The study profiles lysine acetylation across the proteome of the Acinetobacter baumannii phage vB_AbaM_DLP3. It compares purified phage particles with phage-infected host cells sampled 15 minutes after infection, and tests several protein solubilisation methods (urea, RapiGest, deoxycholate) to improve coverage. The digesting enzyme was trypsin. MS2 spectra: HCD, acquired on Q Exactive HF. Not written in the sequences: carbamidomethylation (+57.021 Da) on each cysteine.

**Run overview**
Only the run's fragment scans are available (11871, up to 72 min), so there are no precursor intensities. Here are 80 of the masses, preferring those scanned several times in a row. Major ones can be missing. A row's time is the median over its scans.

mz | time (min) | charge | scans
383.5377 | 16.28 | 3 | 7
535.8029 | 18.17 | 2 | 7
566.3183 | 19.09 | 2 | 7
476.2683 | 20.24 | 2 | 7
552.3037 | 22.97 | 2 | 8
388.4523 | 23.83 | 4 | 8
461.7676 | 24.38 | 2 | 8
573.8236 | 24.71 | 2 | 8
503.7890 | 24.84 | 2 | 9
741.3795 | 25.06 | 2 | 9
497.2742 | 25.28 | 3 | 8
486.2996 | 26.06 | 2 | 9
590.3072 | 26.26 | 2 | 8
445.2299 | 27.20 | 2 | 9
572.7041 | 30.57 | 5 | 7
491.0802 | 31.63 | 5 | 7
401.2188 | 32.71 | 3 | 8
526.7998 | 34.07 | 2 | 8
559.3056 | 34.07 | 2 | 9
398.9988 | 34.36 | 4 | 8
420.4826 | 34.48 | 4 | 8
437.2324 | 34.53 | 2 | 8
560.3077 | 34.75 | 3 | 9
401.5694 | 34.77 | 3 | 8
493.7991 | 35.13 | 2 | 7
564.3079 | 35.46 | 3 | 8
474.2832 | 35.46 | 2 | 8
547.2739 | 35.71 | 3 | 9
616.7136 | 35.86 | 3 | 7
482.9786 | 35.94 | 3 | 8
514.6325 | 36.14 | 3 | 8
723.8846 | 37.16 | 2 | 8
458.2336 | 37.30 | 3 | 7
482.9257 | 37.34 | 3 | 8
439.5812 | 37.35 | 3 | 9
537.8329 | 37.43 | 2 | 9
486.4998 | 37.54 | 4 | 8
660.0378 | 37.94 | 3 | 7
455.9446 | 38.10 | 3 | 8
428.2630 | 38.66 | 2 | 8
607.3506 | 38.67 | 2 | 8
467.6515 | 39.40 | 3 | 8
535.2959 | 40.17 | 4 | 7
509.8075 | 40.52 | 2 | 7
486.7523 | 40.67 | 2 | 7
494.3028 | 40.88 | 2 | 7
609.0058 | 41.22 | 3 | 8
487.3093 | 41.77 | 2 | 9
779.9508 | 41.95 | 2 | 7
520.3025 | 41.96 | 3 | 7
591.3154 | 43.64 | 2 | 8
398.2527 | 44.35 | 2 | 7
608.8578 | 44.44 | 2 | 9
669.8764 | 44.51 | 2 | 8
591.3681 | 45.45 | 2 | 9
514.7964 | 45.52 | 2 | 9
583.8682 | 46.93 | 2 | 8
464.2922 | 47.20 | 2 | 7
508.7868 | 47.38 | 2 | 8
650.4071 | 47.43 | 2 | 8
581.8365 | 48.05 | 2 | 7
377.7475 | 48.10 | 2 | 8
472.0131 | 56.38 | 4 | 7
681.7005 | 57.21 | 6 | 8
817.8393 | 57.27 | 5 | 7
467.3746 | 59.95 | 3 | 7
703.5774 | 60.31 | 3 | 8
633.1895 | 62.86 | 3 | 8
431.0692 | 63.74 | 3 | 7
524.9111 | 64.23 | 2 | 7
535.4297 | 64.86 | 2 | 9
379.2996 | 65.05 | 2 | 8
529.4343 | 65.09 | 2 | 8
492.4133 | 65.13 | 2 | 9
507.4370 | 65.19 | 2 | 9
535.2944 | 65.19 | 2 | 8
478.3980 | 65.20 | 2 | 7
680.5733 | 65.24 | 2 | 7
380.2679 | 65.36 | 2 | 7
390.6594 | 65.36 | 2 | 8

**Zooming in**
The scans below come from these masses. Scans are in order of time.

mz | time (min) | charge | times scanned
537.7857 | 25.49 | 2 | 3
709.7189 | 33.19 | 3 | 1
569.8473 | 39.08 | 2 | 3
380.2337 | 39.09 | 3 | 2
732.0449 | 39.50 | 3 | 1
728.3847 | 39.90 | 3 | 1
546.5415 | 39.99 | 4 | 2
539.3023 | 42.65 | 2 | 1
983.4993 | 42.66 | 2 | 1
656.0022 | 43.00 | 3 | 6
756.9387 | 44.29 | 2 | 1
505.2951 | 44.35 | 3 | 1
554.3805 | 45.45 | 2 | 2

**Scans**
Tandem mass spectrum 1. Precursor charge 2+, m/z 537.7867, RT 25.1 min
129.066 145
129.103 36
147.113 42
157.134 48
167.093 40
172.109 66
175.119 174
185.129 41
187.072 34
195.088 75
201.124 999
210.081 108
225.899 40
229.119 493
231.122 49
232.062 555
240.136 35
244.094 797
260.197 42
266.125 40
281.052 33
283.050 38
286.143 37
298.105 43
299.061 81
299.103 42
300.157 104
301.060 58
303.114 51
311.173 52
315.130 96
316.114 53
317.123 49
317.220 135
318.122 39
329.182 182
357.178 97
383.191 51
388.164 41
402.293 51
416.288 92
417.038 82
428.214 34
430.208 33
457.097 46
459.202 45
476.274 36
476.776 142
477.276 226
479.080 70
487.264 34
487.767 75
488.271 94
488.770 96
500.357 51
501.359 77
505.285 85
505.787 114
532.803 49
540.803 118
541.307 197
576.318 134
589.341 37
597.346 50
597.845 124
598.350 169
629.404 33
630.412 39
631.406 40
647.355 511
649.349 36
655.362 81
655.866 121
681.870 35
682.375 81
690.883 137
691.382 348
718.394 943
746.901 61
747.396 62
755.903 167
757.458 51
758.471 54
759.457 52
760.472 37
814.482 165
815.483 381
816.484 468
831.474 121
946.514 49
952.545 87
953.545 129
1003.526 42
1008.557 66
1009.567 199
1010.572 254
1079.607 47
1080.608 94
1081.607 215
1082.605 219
Peak identities:
147.11 y1
260.20 y2
317.22 y3
416.29 y4
576.32 y5
647.36 y6
718.39 y7
831.47 y8
946.51 y9
1003.53 y10
129.07 b2
244.09 b3
357.18 b4
428.21 b5
129.10 y1-H2O
329.18 a4
286.14 int(GDI)
303.11 int(AAC)
388.16 int(ACVG)
Sequences that fit: {"AGDIAACVGLK": 0.99}
Further peaks fit a co-eluting peptide: VEADIAGHGQEVLIR/3 at m/z 536.29, with y1 175.12, b2 229.12, b3 300.16, y4 500.36, y5 629.40, y6 757.46, y7 814.48, y9 1008.56

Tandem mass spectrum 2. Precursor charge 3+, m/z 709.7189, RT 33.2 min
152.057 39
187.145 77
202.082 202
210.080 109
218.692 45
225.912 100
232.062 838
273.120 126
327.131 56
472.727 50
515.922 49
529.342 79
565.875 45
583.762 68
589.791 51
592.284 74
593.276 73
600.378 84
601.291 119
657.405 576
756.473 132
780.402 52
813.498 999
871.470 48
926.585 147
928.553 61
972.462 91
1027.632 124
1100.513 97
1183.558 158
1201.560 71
Peak identities:
529.34 y4
600.38 y5
657.41 y6
756.47 y7
813.50 y8
926.59 y9
1027.63 y10
202.08 b2
273.12 b3
972.46 b9
1100.51 b10
1201.56 b11
601.29 b11 2+
327.13 b4-NH3
1183.56 b11-H2O
592.28 b11-H2O 2+
Sequences that fit: {"SNAALSHQYQTIGVGAQILR": 0.99}

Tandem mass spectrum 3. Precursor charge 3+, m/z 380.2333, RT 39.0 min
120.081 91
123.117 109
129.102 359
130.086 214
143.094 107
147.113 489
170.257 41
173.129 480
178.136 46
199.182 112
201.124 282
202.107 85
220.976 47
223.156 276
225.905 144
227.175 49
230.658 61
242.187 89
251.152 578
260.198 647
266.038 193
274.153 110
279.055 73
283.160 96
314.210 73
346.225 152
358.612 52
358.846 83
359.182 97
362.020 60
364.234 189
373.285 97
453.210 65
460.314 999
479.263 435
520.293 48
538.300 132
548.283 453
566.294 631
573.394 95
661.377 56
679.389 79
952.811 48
Peak identities:
147.11 y1
260.20 y2
373.29 y3
460.31 y4
230.66 y4 2+
573.39 y5
251.15 b2
364.23 b3
479.26 b4
566.29 b5
679.39 b6
129.10 y1-H2O
130.09 y1-NH3
242.19 y2-H2O
346.23 b3-H2O
548.28 b5-H2O
661.38 b6-H2O
223.16 a2
538.30 a5
173.13 int(SL-CO)
199.18 int(LL-CO)
201.12 int(SL)
227.18 int(LL)
314.21 int(LSI)
Sequences that fit: {"HLLDSLSILK": 0.99}

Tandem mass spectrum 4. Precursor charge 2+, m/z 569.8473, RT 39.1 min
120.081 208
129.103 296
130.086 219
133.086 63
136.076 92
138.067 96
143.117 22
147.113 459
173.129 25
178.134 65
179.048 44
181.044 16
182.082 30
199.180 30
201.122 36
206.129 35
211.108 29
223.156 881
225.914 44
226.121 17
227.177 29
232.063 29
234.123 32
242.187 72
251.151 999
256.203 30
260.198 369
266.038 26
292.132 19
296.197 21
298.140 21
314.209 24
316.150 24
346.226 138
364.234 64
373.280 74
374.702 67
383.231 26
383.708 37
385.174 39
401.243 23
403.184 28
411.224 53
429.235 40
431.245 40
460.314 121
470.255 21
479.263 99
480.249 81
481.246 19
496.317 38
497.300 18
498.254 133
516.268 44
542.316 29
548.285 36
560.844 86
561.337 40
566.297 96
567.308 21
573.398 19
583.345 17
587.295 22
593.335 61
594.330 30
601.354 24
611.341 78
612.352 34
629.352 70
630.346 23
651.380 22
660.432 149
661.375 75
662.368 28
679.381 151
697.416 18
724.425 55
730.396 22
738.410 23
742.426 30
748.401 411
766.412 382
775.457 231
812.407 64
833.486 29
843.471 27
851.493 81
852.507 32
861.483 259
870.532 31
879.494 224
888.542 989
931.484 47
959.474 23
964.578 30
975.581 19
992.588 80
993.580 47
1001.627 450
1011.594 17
The same neutral mass as scan 3, in a different charge state and at about the same time. The peaks in common include scan 3's b4, b5, b6, y1, y2, y3, y4 and y5.
Peak identities:
147.11 y1
260.20 y2
373.28 y3
460.31 y4
573.40 y5
660.43 y6
775.46 y7
888.54 y8
1001.63 y9
251.15 b2
364.23 b3
479.26 b4
566.30 b5
679.38 b6
766.41 b7
383.71 b7 2+
879.49 b8
992.59 b9
129.10 y1-H2O
130.09 y1-NH3
242.19 y2-H2O
870.53 y8-H2O
346.23 b3-H2O
548.29 b5-H2O
748.40 b7-H2O
374.70 b7-H2O 2+
861.48 b8-H2O
431.25 b8-H2O 2+
223.16 a2
651.38 a6
560.84 parent-H2O 2+
561.34 parent-NH3 2+
173.13 int(SL-CO)
199.18 int(LL-CO)
201.12 int(SL)
227.18 int(LL)
296.20 int(LSI-H2O)
298.14 int(LDS-H2O)
314.21 int(LSI)
316.15 int(LDS)
401.24 int(SLSI)
403.18 int(DSLS)
429.24 int(LLDS)
Sequences that fit: {"HLLDSLSILK": 0.99}

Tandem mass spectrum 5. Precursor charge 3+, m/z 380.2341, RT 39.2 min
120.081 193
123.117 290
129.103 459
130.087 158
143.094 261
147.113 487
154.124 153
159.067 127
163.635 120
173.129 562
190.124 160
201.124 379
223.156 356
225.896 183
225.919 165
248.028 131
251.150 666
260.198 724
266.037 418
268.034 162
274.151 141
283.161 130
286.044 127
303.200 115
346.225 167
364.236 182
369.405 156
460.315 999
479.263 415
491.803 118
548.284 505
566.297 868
Same neutral mass as scan 4, at another charge and at about the same time. The peaks in common include that scan's b2, b3, b4, b5, y1, y2 and y4.
Peak identities:
147.11 y1
260.20 y2
460.32 y4
251.15 b2
364.24 b3
479.26 b4
566.30 b5
129.10 y1-H2O
130.09 y1-NH3
346.23 b3-H2O
548.28 b5-H2O
223.16 a2
173.13 int(SL-CO)
201.12 int(SL)
Sequences that fit: {"HLLDSLSILK": 0.99}

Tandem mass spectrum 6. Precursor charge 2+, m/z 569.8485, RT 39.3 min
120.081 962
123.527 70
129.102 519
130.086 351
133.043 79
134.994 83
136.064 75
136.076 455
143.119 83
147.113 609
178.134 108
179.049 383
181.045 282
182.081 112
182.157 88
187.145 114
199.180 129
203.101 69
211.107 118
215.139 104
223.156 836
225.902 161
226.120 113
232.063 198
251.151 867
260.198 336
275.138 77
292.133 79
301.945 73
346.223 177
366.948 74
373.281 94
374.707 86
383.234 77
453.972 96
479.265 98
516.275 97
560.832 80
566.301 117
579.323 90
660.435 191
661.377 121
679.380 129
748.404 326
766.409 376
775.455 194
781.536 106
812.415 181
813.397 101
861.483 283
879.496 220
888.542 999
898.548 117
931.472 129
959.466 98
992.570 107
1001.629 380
The same neutral mass as scan 5, in a different charge state and at about the same time. Shared peaks include scan 5's b2, b4, b5, y1 and y2.
Peak identities:
147.11 y1
260.20 y2
373.28 y3
660.44 y6
775.46 y7
888.54 y8
1001.63 y9
251.15 b2
479.27 b4
566.30 b5
679.38 b6
766.41 b7
879.50 b8
992.57 b9
129.10 y1-H2O
130.09 y1-NH3
346.22 b3-H2O
661.38 b6-H2O
748.40 b7-H2O
374.71 b7-H2O 2+
861.48 b8-H2O
223.16 a2
560.83 parent-H2O 2+
Sequences that fit: {"HLLDSLSILK": 0.99}

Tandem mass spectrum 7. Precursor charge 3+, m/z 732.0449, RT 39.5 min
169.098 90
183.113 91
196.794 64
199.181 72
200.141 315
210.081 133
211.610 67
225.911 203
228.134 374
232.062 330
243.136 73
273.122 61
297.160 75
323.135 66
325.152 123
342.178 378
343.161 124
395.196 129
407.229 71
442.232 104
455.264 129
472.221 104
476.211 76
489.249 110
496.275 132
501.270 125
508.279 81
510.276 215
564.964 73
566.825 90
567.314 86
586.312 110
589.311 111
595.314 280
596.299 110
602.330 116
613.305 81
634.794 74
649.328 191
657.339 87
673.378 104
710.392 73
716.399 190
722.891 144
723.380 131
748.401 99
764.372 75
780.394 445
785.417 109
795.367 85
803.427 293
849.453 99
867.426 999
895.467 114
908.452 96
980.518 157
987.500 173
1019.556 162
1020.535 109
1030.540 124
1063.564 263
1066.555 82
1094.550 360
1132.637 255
Peak identities:
395.20 y3
508.28 y4
595.31 y5
723.38 y6
780.39 y7
867.43 y8
980.52 y9
1094.55 y10
228.13 b2
342.18 b3
455.26 b4
602.33 b5
673.38 b6
987.50 b9
716.40 y7-CH4SO
803.43 y8-CH4SO
325.15 b3-NH3
200.14 a2
273.12 int(SGQ)
489.25 int(NNLF)
Sequences that fit: {"INNLFAEQGINISGQSLM[Oxidation]TK": 0.99}

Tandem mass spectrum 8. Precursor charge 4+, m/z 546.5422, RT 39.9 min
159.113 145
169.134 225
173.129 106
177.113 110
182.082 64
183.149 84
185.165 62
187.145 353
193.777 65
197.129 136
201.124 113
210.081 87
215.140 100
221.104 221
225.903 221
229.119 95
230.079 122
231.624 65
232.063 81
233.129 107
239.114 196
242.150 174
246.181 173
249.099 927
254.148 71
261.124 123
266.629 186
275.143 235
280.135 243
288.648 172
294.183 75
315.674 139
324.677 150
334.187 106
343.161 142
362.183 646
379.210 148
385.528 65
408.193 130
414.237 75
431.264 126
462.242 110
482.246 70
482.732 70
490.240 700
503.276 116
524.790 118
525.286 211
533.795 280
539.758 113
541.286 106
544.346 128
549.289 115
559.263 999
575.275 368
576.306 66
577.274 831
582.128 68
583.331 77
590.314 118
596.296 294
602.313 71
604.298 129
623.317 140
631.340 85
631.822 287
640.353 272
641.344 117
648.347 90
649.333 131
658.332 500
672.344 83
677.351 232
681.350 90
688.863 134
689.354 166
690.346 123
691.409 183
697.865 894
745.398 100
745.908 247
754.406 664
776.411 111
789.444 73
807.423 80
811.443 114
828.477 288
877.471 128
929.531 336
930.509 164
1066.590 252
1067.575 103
Peak identities:
246.18 y2
159.11 y3 2+
431.26 y4
544.35 y5
691.41 y6
828.48 y7
929.53 y8
1066.59 y9
533.80 y9 2+
583.33 y10 2+
640.35 y11 2+
697.87 y12 2+
754.41 y13 2+
503.28 y13 3+
249.10 b2
362.18 b3
490.24 b4
577.27 b5
414.24 y4-NH3
811.44 y7-NH3
524.79 y9-H2O 2+
525.29 y9-NH3 2+
631.34 y11-H2O 2+
688.86 y12-H2O 2+
689.35 y12-NH3 2+
745.40 y13-H2O 2+
559.26 b5-H2O
280.14 b5-H2O 2+
658.33 b6-H2O
221.10 a2
334.19 a3
201.12 int(LD-CO)
229.12 int(LD)
230.08 int(DN)
239.11 int(HT)
242.15 int(IQ)
343.16 int(LDN)
379.21 int(HIQ)
Sequences that fit: {"[Gln->pyro-Glu]-QHIQSVLDNVHTHFINAVK": 0.99}

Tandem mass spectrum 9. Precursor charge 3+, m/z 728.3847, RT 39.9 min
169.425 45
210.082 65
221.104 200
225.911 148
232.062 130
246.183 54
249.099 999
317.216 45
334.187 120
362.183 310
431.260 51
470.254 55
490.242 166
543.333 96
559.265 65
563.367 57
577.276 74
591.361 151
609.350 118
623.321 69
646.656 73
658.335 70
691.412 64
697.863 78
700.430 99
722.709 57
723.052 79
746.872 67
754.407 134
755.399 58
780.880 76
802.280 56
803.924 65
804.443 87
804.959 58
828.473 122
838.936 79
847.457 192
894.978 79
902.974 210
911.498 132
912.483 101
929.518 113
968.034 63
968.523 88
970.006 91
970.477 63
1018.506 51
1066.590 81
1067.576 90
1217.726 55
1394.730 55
The same neutral mass as scan 8, in a different charge state and at about the same time. The peaks in common include that scan's y2, y4, y6, y7, y8, y9, y12 2+ and y13 2+.
Peak identities:
246.18 y2
317.22 y3
431.26 y4
691.41 y6
828.47 y7
929.52 y8
1066.59 y9
1394.73 y12
697.86 y12 2+
754.41 y13 2+
803.92 y14 2+
847.46 y15 2+
911.50 y16 2+
968.03 y17 2+
249.10 b2
362.18 b3
490.24 b4
577.28 b5
1018.51 b9
746.87 b13 2+
912.48 y8-NH3
838.94 y15-NH3 2+
902.97 y16-NH3 2+
559.27 b5-H2O
658.34 b6-H2O
221.10 a2
334.19 a3
722.71 parent-NH3 3+
Sequences that fit: {"[Gln->pyro-Glu]-QHIQSVLDNVHTHFINAVK": 0.99}

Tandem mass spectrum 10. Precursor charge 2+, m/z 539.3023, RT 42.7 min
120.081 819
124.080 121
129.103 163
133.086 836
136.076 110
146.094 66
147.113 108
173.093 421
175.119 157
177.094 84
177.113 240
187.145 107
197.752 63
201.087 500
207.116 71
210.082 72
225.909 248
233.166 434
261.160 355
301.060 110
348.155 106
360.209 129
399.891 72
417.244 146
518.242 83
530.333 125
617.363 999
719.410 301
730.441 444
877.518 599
Peak identities:
175.12 y1
417.24 y3
530.33 y4
617.36 y5
730.44 y6
877.52 y7
201.09 b2
348.16 b3
173.09 a2
233.17 int(FL-CO)
261.16 int(FL)
120.08 imm F
Sequences that fit: {"AEFLSLLER": 0.98}

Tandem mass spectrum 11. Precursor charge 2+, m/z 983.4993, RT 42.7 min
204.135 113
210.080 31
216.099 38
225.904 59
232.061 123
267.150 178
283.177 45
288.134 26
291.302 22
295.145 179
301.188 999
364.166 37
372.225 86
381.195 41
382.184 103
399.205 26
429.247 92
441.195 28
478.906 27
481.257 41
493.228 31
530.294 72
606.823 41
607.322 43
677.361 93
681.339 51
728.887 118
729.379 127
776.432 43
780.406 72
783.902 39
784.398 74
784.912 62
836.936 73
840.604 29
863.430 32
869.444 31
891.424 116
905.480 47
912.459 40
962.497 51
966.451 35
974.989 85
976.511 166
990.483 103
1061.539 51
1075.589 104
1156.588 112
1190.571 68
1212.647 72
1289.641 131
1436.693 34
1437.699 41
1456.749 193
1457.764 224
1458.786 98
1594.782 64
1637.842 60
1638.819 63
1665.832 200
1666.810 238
Peak identities:
204.14 y2
301.19 y3
372.23 y4
429.25 y5
530.29 y6
677.36 y7
776.43 y8
905.48 y9
976.51 y10
1075.59 y11
1212.65 y12
606.82 y12 2+
1456.75 y14
728.89 y14 2+
295.15 b2
891.42 b7
990.48 b8
1061.54 b9
1190.57 b10
1289.64 b11
1436.69 b12
1594.78 b14
1665.83 b15
283.18 y3-H2O
783.90 y15-H2O 2+
784.40 y15-NH3 2+
364.17 b3-H2O
267.15 a2
962.50 a8
974.99 parent-NH3 2+
216.10 int(SQ)
481.26 int(PFHV)
681.34 int(PFHVAE)
607.32 y12 2+ M+1
1437.70 b12 M+1
1457.76 y14 M+1
Sequences that fit: {"FFSQPFHVAEVFTGAPGK": 0.99}

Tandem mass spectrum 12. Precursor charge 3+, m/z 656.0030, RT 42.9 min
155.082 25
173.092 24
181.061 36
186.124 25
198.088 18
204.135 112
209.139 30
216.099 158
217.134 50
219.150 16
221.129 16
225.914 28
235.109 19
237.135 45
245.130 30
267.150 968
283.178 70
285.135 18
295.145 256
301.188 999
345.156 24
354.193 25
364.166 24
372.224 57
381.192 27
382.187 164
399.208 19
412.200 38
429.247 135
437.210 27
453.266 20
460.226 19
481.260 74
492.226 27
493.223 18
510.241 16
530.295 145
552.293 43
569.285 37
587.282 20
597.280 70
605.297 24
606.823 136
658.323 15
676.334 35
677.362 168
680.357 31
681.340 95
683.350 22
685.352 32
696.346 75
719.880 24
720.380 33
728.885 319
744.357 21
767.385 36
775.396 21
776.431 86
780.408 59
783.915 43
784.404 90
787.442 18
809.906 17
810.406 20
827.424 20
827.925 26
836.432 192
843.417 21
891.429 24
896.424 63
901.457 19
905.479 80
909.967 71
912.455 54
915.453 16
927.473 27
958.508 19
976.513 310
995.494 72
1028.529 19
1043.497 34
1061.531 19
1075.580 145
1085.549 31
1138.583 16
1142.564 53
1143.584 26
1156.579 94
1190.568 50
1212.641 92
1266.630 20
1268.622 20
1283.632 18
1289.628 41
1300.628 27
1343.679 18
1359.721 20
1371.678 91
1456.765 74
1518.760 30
Same neutral mass as scan 11, in a different charge state and at about the same time. The peaks in common include that scan's y8, y9, y10, y11, y12, y12 2+, y14 and y14 2+.
Peak identities:
204.14 y2
301.19 y3
372.22 y4
429.25 y5
530.30 y6
677.36 y7
776.43 y8
905.48 y9
976.51 y10
1075.58 y11
1212.64 y12
606.82 y12 2+
1359.72 y13
680.36 y13 2+
1456.77 y14
728.89 y14 2+
836.43 y16 2+
909.97 y17 2+
295.15 b2
510.24 b4
1061.53 b9
1190.57 b10
1289.63 b11
186.12 y2-H2O
283.18 y3-H2O
958.51 y10-H2O
719.88 y14-H2O 2+
720.38 y14-NH3 2+
783.92 y15-H2O 2+
784.40 y15-NH3 2+
827.42 y16-H2O 2+
827.93 y16-NH3 2+
901.46 y17-NH3 2+
364.17 b3-H2O
492.23 b4-H2O
437.21 b7-H2O 2+
267.15 a2
155.08 int(PG)
198.09 int(SQ-H2O)
209.14 int(HV-CO)
216.10 int(SQ)
217.13 int(PF-CO)
235.11 int(FS)
237.14 int(HV)
245.13 int(PF)
285.14 int(FH)
382.19 int(PFH)
481.26 int(PFHV)
552.29 int(PFHVA)
681.34 int(PFHVAE)
Sequences that fit: {"FFSQPFHVAEVFTGAPGK": 0.99}

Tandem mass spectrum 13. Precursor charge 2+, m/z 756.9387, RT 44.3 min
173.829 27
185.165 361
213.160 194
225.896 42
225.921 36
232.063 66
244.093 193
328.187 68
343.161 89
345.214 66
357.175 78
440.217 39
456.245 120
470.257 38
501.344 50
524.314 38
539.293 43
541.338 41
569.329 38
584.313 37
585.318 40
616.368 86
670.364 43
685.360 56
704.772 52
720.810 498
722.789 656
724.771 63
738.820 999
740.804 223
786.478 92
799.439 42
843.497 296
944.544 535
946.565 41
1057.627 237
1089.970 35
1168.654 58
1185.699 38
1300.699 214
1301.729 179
Peak identities:
501.34 y4
616.37 y5
786.48 y7
843.50 y8
944.54 y9
1057.63 y10
1185.70 y11
1300.70 y12
213.16 b2
328.19 b3
456.25 b4
569.33 b5
1168.65 y11-NH3
185.17 a2
541.34 a5
343.16 int(VDQ)
357.18 int(DQL)
Sequences that fit: {"IVDQLTGGIDQLLK": 0.99}

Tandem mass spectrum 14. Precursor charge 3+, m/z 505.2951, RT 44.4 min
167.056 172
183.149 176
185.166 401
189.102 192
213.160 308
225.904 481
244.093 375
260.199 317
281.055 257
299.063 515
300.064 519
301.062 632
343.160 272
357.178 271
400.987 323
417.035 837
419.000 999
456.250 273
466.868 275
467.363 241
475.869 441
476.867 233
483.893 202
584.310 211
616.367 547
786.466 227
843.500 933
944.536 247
Peak identities:
260.20 y2
616.37 y5
786.47 y7
843.50 y8
944.54 y9
213.16 b2
456.25 b4
185.17 a2
343.16 int(VDQ)
357.18 int(DQL)
Sequences that fit: {"IVDQLTGGIDQLLK selected as M+1": 0.99}

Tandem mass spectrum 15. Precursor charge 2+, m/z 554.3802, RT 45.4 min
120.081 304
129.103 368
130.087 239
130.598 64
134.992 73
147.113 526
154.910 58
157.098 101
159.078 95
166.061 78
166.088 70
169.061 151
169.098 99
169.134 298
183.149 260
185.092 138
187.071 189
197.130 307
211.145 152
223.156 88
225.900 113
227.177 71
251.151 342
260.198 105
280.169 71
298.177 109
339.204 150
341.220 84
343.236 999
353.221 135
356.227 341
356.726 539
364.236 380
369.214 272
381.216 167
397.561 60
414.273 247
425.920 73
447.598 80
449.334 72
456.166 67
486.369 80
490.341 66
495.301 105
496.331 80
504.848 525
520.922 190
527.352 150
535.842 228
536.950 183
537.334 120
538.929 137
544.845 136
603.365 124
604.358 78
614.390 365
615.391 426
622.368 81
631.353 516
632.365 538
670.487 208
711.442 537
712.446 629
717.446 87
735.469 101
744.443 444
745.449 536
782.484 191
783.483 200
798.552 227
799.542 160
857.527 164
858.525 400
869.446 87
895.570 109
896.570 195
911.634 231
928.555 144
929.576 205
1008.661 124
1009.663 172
Peak identities:
147.11 y1
260.20 y2
486.37 y4
670.49 y6
798.55 y7
911.63 y8
504.85 y9 2+
197.13 b2
735.47 b7
129.10 y1-H2O
130.09 y1-NH3
496.33 y9-NH3 2+
169.13 a2
Sequences that fit: {"VPLQAILILK": 0.99}
Further peaks fit a co-eluting peptide: EGVILHLLAPSLAPVK/3 at m/z 553.01, with b2 187.07, y3 343.24, y4 414.27, y6 614.39, y7 711.44, y8 782.48, y9 895.57

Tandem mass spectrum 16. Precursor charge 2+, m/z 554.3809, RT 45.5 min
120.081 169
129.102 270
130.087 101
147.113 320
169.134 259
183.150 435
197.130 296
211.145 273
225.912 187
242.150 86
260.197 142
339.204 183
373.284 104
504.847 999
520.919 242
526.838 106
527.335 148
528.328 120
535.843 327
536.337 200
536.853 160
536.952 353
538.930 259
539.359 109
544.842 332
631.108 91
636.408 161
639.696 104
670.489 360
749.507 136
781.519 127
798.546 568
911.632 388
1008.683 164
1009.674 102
The same precursor as scan 15 and at about the same time. Recurring here: that scan's b2, y1, y2, y6, y7, y8 and y9 2+.
Peak identities:
147.11 y1
260.20 y2
373.28 y3
670.49 y6
798.55 y7
911.63 y8
1008.68 y9
504.85 y9 2+
197.13 b2
129.10 y1-H2O
130.09 y1-NH3
781.52 y7-NH3
169.13 a2
183.15 int(PL-CO)
211.15 int(PL)
242.15 int(LQ)
339.20 int(PLQ)
636.41 int(PLQAIL)
Sequences that fit: {"VPLQAILILK": 0.99}

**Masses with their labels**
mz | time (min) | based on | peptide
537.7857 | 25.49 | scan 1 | AGDIAACVGLK
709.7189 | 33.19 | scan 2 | SNAALSHQYQTIGVGAQILR
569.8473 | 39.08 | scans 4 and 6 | HLLDSLSILK
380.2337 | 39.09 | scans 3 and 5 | HLLDSLSILK
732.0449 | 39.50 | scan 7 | INNLFAEQGINISGQSLM[Oxidation]TK
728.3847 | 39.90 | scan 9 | [Gln->pyro-Glu]-QHIQSVLDNVHTHFINAVK
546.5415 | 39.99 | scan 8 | [Gln->pyro-Glu]-QHIQSVLDNVHTHFINAVK
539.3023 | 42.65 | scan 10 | AEFLSLLER
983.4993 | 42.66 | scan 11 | FFSQPFHVAEVFTGAPGK
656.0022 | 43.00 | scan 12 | FFSQPFHVAEVFTGAPGK
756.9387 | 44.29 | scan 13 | IVDQLTGGIDQLLK
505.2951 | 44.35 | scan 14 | IVDQLTGGIDQLLK selected as M+1
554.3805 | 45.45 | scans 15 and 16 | VPLQAILILK